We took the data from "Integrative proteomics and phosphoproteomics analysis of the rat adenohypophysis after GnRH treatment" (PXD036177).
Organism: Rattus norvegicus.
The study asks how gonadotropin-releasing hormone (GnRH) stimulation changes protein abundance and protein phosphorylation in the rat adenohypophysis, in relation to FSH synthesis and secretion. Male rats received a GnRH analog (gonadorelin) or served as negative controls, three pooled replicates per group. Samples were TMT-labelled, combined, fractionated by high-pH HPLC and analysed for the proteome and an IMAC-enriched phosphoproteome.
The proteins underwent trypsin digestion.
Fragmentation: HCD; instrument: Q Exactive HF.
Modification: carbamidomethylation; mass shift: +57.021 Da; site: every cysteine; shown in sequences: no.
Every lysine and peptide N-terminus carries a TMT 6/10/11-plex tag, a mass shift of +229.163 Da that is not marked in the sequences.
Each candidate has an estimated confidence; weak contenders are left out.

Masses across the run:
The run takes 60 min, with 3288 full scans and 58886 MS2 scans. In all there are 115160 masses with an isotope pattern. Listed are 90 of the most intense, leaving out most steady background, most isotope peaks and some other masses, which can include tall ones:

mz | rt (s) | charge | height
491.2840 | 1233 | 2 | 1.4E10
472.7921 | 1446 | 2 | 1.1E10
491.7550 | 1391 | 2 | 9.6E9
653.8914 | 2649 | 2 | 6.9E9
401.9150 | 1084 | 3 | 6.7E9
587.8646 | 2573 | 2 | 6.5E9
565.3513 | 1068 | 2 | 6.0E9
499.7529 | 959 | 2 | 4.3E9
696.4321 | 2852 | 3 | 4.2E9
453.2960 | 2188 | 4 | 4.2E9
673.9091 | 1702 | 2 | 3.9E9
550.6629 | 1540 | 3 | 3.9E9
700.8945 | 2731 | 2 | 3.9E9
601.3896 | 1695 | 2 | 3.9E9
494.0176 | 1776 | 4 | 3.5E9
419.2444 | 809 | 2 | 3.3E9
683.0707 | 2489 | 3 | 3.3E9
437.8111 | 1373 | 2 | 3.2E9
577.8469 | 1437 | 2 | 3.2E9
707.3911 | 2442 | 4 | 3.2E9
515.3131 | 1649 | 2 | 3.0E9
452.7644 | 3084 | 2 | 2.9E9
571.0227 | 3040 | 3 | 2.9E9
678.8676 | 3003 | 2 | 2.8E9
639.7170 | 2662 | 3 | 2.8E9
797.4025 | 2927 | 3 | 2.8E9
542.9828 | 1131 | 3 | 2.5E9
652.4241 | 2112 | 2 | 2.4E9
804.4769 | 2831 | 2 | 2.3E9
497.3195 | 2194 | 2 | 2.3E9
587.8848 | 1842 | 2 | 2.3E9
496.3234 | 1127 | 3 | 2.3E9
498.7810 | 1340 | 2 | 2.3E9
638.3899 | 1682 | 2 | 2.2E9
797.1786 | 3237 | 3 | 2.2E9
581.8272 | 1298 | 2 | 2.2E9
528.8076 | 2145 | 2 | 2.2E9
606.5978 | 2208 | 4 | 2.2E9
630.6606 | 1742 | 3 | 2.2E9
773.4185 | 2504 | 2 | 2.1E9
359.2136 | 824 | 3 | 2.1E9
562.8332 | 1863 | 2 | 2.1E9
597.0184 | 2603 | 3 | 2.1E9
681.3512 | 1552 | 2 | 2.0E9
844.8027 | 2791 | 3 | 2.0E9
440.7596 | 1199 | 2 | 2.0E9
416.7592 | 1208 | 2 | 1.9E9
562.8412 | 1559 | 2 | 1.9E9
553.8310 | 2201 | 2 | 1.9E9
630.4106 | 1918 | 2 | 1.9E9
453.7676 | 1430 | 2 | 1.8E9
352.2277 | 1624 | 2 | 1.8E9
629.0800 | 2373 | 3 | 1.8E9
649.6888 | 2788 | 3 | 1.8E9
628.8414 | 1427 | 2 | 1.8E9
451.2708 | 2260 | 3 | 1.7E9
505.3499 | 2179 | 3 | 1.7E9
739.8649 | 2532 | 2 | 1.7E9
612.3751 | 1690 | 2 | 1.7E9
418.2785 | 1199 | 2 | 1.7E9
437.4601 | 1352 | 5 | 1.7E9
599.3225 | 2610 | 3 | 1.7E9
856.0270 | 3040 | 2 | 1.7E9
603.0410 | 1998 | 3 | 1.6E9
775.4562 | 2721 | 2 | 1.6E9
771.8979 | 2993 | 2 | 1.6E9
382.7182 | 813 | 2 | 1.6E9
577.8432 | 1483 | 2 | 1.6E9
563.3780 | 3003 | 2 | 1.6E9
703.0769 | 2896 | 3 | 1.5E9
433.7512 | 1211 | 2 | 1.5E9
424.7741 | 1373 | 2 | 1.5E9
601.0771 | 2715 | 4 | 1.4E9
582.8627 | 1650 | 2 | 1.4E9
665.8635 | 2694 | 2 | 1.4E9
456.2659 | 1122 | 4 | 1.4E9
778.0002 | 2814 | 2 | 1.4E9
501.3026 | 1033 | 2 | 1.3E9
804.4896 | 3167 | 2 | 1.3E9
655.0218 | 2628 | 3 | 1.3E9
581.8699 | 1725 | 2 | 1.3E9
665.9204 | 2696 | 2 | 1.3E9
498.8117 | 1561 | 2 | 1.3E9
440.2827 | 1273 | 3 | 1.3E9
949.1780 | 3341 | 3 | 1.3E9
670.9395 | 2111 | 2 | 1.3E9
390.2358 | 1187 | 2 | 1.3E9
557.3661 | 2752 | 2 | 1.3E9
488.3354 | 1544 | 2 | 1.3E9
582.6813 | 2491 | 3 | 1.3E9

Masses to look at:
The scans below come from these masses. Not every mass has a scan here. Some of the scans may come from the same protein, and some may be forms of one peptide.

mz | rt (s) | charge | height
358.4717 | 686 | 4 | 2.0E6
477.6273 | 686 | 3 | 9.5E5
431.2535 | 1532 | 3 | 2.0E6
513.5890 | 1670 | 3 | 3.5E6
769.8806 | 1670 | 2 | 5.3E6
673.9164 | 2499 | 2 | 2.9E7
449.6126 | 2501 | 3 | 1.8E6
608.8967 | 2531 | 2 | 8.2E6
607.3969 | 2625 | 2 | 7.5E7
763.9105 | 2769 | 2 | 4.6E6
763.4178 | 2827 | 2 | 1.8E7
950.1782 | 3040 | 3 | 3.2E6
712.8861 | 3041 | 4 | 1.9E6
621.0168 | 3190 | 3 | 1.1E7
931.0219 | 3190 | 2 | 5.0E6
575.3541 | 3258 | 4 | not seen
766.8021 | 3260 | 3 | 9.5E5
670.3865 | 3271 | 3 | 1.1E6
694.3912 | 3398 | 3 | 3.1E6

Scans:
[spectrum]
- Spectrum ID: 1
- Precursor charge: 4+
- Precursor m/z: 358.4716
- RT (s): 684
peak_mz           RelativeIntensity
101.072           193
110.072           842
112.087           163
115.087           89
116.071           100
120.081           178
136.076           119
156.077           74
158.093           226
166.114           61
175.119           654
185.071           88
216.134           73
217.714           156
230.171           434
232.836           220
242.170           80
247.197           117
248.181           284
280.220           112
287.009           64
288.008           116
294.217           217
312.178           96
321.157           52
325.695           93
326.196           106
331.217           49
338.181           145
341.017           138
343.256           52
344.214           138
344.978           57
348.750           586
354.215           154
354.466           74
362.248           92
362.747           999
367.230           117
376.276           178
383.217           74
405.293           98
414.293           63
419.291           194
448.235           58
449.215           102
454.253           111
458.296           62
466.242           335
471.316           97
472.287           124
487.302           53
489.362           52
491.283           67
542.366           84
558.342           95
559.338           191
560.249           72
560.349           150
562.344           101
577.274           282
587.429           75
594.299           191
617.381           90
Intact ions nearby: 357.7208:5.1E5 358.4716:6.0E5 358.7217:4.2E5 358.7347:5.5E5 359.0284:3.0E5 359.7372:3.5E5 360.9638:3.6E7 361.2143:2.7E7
Assignment: KHLQQYR 0.99
Fragment annotation:
Imm-Q: 101.072
Imm-H: 110.072
Imm-R-NH3: 112.087
Imm-Y: 136.076
y1-NH3: 158.093
y1: 175.119
intact tag: 230.171
b2(3+): 242.170
b1(2+): 294.217
y2-NH3: 321.157
y2: 338.181
p-NH3(4+): 354.215
p-NH3(4+) iso1: 354.466
b2(2+): 362.747
b3(2+): 419.291
y3-NH3: 449.215
y3: 466.242
y4-NH3: 577.274
b1: 587.429
y4: 594.299

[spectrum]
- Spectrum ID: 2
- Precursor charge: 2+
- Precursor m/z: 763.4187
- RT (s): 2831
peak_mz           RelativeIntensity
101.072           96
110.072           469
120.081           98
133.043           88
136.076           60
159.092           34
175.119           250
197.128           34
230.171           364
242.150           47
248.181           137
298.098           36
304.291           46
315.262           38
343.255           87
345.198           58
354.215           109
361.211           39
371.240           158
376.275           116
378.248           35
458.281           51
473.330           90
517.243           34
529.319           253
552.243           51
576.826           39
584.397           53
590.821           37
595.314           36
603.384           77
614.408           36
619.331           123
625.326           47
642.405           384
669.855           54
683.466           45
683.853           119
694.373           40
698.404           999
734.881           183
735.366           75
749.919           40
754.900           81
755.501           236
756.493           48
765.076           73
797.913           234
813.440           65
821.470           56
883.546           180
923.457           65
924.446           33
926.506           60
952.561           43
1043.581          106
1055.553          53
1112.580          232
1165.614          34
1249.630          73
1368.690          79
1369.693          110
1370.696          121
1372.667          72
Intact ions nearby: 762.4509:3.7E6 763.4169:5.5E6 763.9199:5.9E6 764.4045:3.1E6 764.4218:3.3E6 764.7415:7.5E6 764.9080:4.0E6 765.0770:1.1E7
Assignment: MSFVNDLTITR 0.90
Fragment annotation:
Imm-F: 120.081
y1: 175.119
intact tag: 230.171
b1: 361.211
y3-H2O: 371.240
b3: 595.314
y5: 603.384
b4: 694.373
p-NH3(2+): 754.900
b6: 923.457
y10: 1165.614

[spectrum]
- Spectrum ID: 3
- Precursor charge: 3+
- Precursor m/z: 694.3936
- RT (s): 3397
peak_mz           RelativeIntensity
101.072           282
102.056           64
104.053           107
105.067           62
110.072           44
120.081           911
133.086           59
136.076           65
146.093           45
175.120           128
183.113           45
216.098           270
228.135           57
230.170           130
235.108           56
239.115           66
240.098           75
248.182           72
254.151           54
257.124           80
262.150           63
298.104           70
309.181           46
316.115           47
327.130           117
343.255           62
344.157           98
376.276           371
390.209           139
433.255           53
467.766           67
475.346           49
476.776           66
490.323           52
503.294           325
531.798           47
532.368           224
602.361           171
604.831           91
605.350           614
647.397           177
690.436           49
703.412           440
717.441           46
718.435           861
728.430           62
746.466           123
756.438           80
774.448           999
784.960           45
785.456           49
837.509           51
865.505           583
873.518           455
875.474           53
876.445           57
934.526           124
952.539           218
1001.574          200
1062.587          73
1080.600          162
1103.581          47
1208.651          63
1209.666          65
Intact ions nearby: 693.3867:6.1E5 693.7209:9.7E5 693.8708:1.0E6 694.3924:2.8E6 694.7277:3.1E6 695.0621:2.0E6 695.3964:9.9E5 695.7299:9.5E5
Assignment: LFDIFSQQVATVIQSR 0.99
Fragment annotation:
Imm-Q: 101.072
Imm-F: 120.081
y1: 175.120
internal SQ: 216.098
internal QV: 228.135
intact tag: 230.170
internal FS: 235.108
internal QQ: 257.124
y2: 262.150
b1: 343.255
internal SQQ: 344.157
y3: 390.209
b2: 490.323
y4: 503.294
y5: 602.361
b3: 605.350
a4: 690.436
y6: 703.412
b4: 718.435
y7-H2O: 756.438
y7: 774.448
a5: 837.509
b5: 865.505
y8: 873.518
b6-H2O: 934.526
b6: 952.539
y9: 1001.574
b7-H2O: 1062.587
b7: 1080.600
b8: 1208.651

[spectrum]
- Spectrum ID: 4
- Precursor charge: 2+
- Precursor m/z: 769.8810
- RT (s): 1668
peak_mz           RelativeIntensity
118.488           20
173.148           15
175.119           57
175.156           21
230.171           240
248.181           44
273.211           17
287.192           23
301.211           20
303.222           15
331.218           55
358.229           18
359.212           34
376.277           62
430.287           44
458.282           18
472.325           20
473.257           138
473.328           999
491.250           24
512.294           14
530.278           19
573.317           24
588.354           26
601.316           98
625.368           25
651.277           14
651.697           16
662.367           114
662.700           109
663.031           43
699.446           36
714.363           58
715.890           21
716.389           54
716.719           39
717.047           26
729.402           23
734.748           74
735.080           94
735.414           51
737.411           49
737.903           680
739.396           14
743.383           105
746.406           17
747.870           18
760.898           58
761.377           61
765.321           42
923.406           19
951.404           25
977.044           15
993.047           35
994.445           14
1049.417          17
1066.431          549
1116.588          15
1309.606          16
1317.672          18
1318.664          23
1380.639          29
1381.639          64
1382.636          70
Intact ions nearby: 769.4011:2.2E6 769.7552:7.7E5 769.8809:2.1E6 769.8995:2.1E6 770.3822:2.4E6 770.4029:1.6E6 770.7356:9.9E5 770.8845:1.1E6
Assignment: TCCNWDPK 0.99
Fragment annotation:
intact tag: 230.171
a1: 303.222
b1: 331.218
y1: 376.277
y2: 473.328
b2: 491.250
y3: 588.354
b3: 651.277
b4: 765.321
a5: 923.406
b5: 951.404
b6: 1066.431

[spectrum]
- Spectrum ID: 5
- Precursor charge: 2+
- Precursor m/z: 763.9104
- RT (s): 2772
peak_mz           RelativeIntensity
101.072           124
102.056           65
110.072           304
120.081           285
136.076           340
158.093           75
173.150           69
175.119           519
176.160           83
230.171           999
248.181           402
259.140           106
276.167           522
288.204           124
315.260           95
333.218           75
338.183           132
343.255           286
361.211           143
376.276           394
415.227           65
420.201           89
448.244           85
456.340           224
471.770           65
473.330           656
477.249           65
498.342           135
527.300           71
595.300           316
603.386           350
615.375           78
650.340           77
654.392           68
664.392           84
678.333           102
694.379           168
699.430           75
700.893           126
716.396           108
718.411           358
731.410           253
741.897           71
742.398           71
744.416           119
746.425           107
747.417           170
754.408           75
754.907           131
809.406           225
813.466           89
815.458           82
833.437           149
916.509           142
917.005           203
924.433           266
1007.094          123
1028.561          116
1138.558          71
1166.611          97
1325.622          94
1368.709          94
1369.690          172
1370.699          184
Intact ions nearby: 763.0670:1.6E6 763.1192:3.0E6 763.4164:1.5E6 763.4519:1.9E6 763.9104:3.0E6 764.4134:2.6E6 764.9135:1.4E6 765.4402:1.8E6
Against scan 2, this peptide measures about 0.98 Da heavier. The peaks in common include that scan's b1, b4, y1 and y5. Shifted by that mass: that scan's b6 to 924.433, y10 to 1166.611.
Assignment: MSFVN[Deamidated]DLTITR 0.99
Fragment annotation:
Imm-F: 120.081
y1-NH3: 158.093
y1: 175.119
intact tag: 230.171
y2-NH3: 259.140
y2: 276.167
a1: 333.218
b1: 361.211
b2: 448.244
y5: 603.386
b4: 694.379
y6: 718.411
p-H2O(2+): 754.907
b5: 809.406
y7: 833.437
b6: 924.433
b8: 1138.558
y10: 1166.611

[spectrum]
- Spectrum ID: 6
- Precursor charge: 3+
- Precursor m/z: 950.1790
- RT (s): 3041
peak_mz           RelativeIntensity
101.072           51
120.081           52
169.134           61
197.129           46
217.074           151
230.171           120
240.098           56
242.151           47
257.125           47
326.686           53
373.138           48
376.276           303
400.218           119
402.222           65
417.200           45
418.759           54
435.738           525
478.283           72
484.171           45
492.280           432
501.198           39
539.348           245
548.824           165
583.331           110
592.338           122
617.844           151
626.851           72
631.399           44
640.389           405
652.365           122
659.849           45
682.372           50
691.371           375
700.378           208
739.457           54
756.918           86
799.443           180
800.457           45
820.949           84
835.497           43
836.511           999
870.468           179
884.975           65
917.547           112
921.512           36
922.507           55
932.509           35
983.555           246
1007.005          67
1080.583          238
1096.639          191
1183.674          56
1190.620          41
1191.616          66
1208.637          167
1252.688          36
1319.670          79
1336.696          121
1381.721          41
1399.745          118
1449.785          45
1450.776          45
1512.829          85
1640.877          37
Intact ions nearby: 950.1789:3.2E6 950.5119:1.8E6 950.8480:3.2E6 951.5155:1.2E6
Assignment: GDHLFALLSSEIQQEDPVTYK 0.99
Fragment annotation:
Imm-Q: 101.072
Imm-F: 120.081
internal PV-CO: 169.134
internal PV: 197.129
intact tag: 230.171
internal IQ: 242.151
internal QQ: 257.125
b4(2+): 326.686
internal QED: 373.138
y1: 376.276
b5(2+): 400.218
b2: 402.222
internal LSSE: 417.200
y5(2+): 418.759
b6(2+): 435.738
b7(2+): 492.280
internal QQED: 501.198
b8(2+): 548.824
b9-H2O(2+): 583.331
b9(2+): 592.338
b10-H2O(2+): 626.851
y3: 640.389
b4: 652.365
y9-H2O(2+): 659.849
b11-H2O(2+): 691.371
b11(2+): 700.378
y4: 739.457
b12(2+): 756.918
b13(2+): 820.949
y5: 836.511
b6: 870.468
b14(2+): 884.975
b7: 983.555
b16(2+): 1007.005
y7: 1080.583
b8: 1096.639
b9: 1183.674
y8-H2O: 1190.620
y8-NH3: 1191.616
y8: 1208.637
b10-H2O: 1252.688
y9-NH3: 1319.670
y9: 1336.696
b11-H2O: 1381.721
b11: 1399.745
y10: 1449.785
y10 iso1: 1450.776
b12: 1512.829
b13: 1640.877

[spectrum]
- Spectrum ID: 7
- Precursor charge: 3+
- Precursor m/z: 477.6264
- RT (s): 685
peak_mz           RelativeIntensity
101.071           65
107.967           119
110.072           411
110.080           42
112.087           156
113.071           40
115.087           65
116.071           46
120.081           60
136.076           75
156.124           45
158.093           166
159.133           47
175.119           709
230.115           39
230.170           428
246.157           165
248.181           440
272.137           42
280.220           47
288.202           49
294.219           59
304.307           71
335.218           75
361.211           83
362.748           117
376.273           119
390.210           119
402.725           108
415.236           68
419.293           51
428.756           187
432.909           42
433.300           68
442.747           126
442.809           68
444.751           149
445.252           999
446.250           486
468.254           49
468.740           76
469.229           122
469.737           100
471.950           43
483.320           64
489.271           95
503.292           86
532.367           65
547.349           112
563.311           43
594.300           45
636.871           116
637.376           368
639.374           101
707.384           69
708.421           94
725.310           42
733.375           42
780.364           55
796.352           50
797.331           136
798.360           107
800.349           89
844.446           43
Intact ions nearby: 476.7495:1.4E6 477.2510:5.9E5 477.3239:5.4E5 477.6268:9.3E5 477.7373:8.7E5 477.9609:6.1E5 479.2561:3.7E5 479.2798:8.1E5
The same neutral mass as scan 1, at another charge and at about the same time. The peaks in common include that scan's b1(2+), b2(2+), b3(2+), y1 and y4.
Assignment: KHLQQYR 0.99
Fragment annotation:
Imm-Q: 101.071
Imm-H: 110.072
Imm-R-NH3: 112.087
Imm-Y: 136.076
y1-NH3: 158.093
y1: 175.119
intact tag: 230.170
b1(2+): 294.219
b2(2+): 362.748
b3(2+): 419.293
p-NH3(3+): 471.950
b4(2+): 483.320
b5(2+): 547.349
y4: 594.300
y5: 707.384
y6: 844.446

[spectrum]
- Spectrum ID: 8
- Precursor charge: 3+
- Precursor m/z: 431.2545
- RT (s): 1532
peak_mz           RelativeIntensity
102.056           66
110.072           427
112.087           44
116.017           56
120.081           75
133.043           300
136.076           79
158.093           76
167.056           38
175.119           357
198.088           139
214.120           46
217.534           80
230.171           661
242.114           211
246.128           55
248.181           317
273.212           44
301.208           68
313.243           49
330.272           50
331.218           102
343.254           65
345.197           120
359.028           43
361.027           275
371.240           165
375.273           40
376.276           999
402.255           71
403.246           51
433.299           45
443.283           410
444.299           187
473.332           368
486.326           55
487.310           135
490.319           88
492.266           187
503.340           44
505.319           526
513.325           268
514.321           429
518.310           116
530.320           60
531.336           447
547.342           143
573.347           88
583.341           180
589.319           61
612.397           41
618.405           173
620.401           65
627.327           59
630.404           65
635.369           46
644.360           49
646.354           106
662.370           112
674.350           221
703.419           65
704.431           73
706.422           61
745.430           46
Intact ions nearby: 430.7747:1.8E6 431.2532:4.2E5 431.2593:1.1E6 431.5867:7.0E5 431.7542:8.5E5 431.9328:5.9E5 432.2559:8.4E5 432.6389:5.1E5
Assignment: AAAACLEK 0.99
Fragment annotation:
Imm-E: 102.056
Imm-C(cam): 133.043
internal AAA: 214.120
intact tag: 230.171
a1: 273.212
b1: 301.208
y1: 376.276
b3: 443.283
a4: 486.326
y2-H2O: 487.310
y2: 505.319
b4: 514.321
y3: 618.405
a5: 646.354
b5: 674.350

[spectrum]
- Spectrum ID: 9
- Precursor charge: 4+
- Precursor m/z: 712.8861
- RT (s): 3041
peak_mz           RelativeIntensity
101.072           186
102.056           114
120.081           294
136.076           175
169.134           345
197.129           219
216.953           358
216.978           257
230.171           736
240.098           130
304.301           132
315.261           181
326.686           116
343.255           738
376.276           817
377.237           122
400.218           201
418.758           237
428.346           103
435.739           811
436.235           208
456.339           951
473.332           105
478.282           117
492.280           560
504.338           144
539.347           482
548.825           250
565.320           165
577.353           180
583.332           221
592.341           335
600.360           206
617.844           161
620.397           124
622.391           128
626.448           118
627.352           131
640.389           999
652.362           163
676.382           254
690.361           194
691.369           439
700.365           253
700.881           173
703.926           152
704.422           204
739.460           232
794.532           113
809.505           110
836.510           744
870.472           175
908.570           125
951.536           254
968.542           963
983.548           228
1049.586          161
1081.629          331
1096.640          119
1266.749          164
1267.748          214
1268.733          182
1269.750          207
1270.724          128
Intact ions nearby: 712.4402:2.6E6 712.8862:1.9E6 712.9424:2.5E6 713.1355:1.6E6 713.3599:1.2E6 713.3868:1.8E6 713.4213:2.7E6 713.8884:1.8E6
The same neutral mass as scan 6, at another charge and at about the same time. The peaks in common include that scan's b8(2+), b9(2+), b11(2+), y1, y3, y4, y5 and y5(2+).
Assignment: GDHLFALLSSEIQQEDPVTYK 0.99
Fragment annotation:
Imm-Q: 101.072
Imm-E: 102.056
Imm-F: 120.081
Imm-Y: 136.076
internal PV-CO: 169.134
internal PV: 197.129
intact tag: 230.171
b4(2+): 326.686
y1: 376.276
b5(2+): 400.218
y5(2+): 418.758
b6(2+): 435.739
b7(2+): 492.280
y2: 539.347
b8(2+): 548.825
b9-H2O(2+): 583.332
b9(2+): 592.341
y3: 640.389
b4: 652.362
b11-H2O(2+): 691.369
b11(2+): 700.365
y4: 739.460
y5: 836.510
b6: 870.472
y6: 951.536
b7: 983.548
b8: 1096.640

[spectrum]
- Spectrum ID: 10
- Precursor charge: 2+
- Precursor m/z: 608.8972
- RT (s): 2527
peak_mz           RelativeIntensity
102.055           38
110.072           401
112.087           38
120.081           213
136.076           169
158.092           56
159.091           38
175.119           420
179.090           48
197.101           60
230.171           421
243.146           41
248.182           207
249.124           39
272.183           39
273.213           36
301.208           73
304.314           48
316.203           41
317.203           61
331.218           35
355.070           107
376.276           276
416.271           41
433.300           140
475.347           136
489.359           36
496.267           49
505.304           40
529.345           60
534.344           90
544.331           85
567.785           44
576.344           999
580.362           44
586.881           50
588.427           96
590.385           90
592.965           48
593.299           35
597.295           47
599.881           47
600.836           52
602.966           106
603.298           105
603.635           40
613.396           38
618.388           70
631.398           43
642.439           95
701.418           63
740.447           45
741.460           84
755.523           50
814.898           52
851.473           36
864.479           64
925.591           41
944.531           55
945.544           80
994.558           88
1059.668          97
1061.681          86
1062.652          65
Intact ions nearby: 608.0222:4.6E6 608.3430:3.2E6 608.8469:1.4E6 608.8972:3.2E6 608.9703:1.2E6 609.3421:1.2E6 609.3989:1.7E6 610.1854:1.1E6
Assignment: SVILISTVR 0.90
Fragment annotation:
Imm-R-NH3: 112.087
y1-NH3: 158.092
y1: 175.119
intact tag: 230.171
b1: 317.203
b2: 416.271
b4: 642.439
b5: 755.523
b7-H2O: 925.591

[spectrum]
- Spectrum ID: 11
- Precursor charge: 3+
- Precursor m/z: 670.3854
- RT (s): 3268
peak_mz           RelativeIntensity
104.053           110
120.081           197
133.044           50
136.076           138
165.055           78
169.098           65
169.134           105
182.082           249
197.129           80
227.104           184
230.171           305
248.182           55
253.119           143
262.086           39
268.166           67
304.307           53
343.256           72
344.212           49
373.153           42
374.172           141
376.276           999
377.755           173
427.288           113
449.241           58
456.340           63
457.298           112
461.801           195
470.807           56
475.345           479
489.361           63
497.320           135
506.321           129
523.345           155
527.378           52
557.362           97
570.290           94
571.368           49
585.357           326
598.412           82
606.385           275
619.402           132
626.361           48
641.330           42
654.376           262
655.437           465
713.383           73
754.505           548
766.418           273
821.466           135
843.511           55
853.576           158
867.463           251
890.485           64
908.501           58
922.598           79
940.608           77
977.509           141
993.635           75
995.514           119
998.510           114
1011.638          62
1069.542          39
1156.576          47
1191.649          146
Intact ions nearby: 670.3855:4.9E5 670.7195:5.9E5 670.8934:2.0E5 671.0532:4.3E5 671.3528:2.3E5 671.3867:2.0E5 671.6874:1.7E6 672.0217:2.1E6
Assignment: LLAAGVVSAMTCMVK 0.99
Fragment annotation:
Imm-M: 104.053
Imm-C(cam): 133.044
intact tag: 230.171
internal TC: 262.086
b1: 343.256
y1: 376.276
b2: 456.340
y2: 475.345
b3: 527.378
b4: 598.412
y3: 606.385
b5: 655.437
b6: 754.505
y4: 766.418
b7: 853.576
y5: 867.463
b8-H2O: 922.598
b8: 940.608
b9-H2O: 993.635
y6: 998.510
b9: 1011.638
y7: 1069.542
y8: 1156.576

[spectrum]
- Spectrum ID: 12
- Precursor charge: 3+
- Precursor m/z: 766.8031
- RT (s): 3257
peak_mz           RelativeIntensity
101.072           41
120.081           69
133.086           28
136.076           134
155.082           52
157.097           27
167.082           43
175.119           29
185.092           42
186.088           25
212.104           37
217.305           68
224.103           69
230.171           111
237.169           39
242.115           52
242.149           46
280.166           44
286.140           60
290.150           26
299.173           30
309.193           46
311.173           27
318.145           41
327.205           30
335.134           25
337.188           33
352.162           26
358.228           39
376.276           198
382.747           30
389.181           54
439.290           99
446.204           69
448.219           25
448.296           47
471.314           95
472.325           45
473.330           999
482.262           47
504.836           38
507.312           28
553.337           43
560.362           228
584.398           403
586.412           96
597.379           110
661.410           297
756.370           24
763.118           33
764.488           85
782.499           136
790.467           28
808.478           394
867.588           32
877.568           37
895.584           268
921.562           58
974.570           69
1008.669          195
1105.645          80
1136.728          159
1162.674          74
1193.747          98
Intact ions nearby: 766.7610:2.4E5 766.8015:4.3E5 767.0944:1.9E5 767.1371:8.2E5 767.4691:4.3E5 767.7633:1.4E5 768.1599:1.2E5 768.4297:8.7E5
Assignment: QLLPTLLQGPSIFTSPK 0.99
Fragment annotation:
Imm-Q: 101.072
Imm-F: 120.081
internal GP: 155.082
internal PS-CO: 157.097
internal PS-H2O: 167.082
internal PS: 185.092
internal QG: 186.088
internal GPS-H2O: 224.103
intact tag: 230.171
y2(2+): 237.169
internal GPS: 242.115
internal LQ: 242.149
internal TSP: 286.140
internal LQG: 299.173
b1: 358.228
y1: 376.276
b2: 471.314
y2: 473.330
internal PTLLQ: 553.337
y3: 560.362
b3: 584.398
y4: 661.410
b5-H2O: 764.488
b5: 782.499
y5-H2O: 790.467
y5: 808.478
a6: 867.588
b6-H2O: 877.568
b6: 895.584
y6: 921.562
b7: 1008.669
y8: 1105.645
b8: 1136.728
y9: 1162.674
b9: 1193.747

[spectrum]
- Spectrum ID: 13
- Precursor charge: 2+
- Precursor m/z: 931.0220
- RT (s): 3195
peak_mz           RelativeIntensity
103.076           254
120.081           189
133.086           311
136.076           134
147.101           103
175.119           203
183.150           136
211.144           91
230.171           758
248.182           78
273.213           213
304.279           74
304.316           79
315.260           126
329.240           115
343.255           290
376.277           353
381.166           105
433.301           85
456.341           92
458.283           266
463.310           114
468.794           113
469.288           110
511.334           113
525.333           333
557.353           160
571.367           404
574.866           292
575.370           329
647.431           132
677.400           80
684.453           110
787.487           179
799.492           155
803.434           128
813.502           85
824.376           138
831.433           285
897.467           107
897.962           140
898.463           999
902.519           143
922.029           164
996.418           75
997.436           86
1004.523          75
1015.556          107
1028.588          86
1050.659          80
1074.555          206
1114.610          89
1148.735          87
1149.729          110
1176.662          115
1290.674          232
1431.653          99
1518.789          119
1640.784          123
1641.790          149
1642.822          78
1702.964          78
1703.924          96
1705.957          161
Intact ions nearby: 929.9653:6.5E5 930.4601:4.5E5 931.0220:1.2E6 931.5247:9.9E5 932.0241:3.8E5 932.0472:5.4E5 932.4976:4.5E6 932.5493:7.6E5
Assignment: LLDTGETDLMLAALR 0.90
Fragment annotation:
y1: 175.119
intact tag: 230.171
a1: 315.260
b1: 343.255
b2: 456.341
b3: 571.367
y7: 787.487
y8: 902.519
b8: 1074.555
y12: 1290.674
y14: 1518.789

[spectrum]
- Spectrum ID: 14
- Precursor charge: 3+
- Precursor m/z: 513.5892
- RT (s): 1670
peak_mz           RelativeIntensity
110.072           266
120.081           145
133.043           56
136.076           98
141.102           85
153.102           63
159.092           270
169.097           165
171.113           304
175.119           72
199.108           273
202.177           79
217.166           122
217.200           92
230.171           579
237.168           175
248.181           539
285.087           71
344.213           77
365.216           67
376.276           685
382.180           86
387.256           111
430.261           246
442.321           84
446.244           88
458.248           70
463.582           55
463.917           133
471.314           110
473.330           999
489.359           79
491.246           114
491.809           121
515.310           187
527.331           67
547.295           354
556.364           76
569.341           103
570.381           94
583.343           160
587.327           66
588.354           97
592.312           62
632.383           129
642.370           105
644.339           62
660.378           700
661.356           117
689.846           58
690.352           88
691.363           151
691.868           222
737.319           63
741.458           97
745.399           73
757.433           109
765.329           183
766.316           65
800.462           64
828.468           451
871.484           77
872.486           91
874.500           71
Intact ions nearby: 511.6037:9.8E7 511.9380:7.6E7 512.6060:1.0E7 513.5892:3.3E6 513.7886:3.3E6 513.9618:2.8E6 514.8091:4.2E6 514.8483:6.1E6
Same neutral mass as scan 4, at another charge and at about the same time. Recurring here: scan 4's b2, b4, y1, y2 and y3.
Assignment: TCCNWDPK 0.98
Fragment annotation:
Imm-C(cam): 133.043
Imm-W: 159.092
intact tag: 230.171
y2(2+): 237.168
y1: 376.276
y2: 473.330
b2: 491.246
y3: 588.354
b4: 765.329

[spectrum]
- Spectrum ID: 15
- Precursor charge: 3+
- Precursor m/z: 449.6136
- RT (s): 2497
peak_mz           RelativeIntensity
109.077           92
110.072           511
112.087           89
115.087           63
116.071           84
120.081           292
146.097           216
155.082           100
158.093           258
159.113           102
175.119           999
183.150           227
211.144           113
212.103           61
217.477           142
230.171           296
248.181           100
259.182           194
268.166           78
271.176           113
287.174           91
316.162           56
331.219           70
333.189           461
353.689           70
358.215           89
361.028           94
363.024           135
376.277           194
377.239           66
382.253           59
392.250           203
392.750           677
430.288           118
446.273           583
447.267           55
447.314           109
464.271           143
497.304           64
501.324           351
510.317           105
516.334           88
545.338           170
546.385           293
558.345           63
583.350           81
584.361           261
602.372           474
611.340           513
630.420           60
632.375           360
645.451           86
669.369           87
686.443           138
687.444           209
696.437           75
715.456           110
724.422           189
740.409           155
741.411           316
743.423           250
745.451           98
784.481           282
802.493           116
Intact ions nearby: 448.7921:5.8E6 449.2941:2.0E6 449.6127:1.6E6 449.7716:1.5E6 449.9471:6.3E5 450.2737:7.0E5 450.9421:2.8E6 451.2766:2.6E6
Assignment: TVATLSVLGTR 0.99
Fragment annotation:
Imm-R-NH3: 112.087
y1-NH3: 158.093
y1: 175.119
intact tag: 230.171
y3-NH3: 316.162
b1: 331.219
y3: 333.189
b2: 430.288
y4: 446.273
b3: 501.324
y5: 545.338
b4-H2O: 584.361
b4: 602.372
y6: 632.375
b5: 715.456
b6-H2O: 784.481
b6: 802.493

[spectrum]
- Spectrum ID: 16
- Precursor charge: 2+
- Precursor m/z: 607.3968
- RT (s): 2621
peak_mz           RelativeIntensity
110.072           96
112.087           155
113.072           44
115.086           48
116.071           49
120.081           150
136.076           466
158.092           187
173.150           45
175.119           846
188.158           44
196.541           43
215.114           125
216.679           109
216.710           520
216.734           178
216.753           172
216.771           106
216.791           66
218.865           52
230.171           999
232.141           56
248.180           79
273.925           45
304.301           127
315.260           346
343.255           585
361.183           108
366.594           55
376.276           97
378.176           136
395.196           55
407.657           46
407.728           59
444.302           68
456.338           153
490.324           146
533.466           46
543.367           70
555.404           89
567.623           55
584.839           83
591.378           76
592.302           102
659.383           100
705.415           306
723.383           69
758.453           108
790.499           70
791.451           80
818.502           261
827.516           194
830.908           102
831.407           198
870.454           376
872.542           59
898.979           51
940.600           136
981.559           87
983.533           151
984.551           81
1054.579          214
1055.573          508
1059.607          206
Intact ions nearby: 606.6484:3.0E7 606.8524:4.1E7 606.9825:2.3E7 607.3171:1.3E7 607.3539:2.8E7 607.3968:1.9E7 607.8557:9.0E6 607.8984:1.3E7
Assignment: ILVGTNLVR 0.80
Fragment annotation:
Imm-R-NH3: 112.087
y1-NH3: 158.092
y1: 175.119
intact tag: 230.171
a1: 315.260
b1: 343.255
b2: 456.338
b3: 555.404
y6: 659.383
y7: 758.453
b6: 827.516
b7: 940.600

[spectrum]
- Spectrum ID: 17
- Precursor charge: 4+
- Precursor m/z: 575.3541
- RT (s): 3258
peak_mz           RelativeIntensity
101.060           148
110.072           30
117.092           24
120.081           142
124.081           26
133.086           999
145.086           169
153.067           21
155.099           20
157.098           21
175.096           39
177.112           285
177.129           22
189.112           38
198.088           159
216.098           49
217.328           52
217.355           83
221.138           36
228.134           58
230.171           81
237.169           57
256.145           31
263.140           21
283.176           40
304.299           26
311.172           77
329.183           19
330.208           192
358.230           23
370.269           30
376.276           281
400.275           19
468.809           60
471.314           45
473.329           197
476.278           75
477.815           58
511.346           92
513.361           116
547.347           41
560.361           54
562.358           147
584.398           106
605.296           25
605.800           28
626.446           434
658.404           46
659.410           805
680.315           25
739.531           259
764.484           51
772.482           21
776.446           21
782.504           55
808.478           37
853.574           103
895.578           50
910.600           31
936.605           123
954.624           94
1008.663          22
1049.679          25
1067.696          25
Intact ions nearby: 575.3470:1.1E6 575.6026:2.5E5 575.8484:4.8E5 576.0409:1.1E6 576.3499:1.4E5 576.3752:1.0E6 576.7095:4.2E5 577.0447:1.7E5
Same neutral mass as scan 12, in a different charge state and at about the same time. Recurring here: that scan's b5, b6, b7, y1, y2, y2(2+), y3 and y5.
Assignment: QLLPTLLQGPSIFTSPK 0.99
Fragment annotation:
Imm-F: 120.081
intact tag: 230.171
y2(2+): 237.169
b1: 358.230
y1: 376.276
b2: 471.314
y2: 473.329
y3: 560.361
b3: 584.398
b5-H2O: 764.484
b5: 782.504
y5: 808.478
b6: 895.578
b7: 1008.663
Likely also present: GLLIINTLPWK [z=3] - b2 400.275, b3 513.361, y2 562.358, b4 626.446, y3 659.410, b5 739.531, b6 853.574, b7 954.624

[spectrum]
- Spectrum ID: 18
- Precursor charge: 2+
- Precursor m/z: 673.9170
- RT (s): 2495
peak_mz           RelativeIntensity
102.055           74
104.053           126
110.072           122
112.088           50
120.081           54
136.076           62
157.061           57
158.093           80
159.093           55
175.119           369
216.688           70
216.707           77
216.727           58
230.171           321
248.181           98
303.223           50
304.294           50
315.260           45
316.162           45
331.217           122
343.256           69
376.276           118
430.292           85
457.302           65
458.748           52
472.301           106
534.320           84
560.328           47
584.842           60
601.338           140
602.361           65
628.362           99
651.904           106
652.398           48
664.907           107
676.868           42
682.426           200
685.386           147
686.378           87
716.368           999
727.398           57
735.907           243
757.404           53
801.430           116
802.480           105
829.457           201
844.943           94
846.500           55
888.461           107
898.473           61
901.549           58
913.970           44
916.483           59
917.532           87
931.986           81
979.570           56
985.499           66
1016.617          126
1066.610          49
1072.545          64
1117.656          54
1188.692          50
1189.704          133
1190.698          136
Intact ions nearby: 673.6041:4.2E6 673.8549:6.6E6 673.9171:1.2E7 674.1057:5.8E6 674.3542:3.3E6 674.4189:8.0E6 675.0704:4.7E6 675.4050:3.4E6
Same neutral mass as scan 15, at another charge and at about the same time. The peaks in common include that scan's b1, b2, b4, b6 and y1.
Assignment: TVATLSVLGTR 0.99
Fragment annotation:
Imm-R-NH3: 112.088
y1-NH3: 158.093
y1: 175.119
intact tag: 230.171
a1: 303.223
y3-NH3: 316.162
b1: 331.217
b2: 430.292
b4: 602.361
p-H2O(2+): 664.907
b6: 802.480
y8-NH3: 829.457
y8: 846.500
b7: 901.549
y9: 917.532
y10: 1016.617

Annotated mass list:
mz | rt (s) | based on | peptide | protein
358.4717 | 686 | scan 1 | KHLQQYR | Mov10
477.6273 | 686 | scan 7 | KHLQQYR | Mov10
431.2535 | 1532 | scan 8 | AAAACLEK | Unc45a
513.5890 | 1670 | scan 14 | TCCNWDPK | Mov10
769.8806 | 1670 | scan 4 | TCCNWDPK | Mov10
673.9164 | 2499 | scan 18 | TVATLSVLGTR | Unc45a
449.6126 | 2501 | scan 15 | TVATLSVLGTR | Unc45a
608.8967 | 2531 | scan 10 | SVILISTVR | Mov10
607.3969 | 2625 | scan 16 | ILVGTNLVR (uncertain) | Vps35, if the peptide is right
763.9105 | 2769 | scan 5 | MSFVN[Deamidated]DLTITR | Apmap
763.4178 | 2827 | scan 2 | MSFVNDLTITR | Apmap
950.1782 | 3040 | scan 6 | GDHLFALLSSEIQQEDPVTYK | Mov10
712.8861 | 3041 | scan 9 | GDHLFALLSSEIQQEDPVTYK | Mov10
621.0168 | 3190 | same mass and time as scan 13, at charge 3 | LLDTGETDLMLAALR | Unc45a
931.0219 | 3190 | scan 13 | LLDTGETDLMLAALR | Unc45a
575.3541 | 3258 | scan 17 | QLLPTLLQGPSIFTSPK | Mov10
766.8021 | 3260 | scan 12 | QLLPTLLQGPSIFTSPK | Mov10
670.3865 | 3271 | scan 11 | LLAAGVVSAMTCMVK | Unc45a
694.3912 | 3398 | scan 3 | LFDIFSQQVATVIQSR | Vps35

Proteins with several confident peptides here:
- Scans 1, 4, 6, 7, 9, 10, 12, 14 and 17: 5 peptides of RNA helicase (Mov10, A6K3P8). These scans cover residues 303-319, 395-415, 595-602, 612-618 and 875-883 of its 1004 residues.
- Scans 8, 11, 13, 15 and 18: 4 peptides of Protein unc-45 homolog A (Unc45a, Q32PZ3). These scans cover residues 203-217, 230-240, 639-653 and 923-930 of its 944 residues.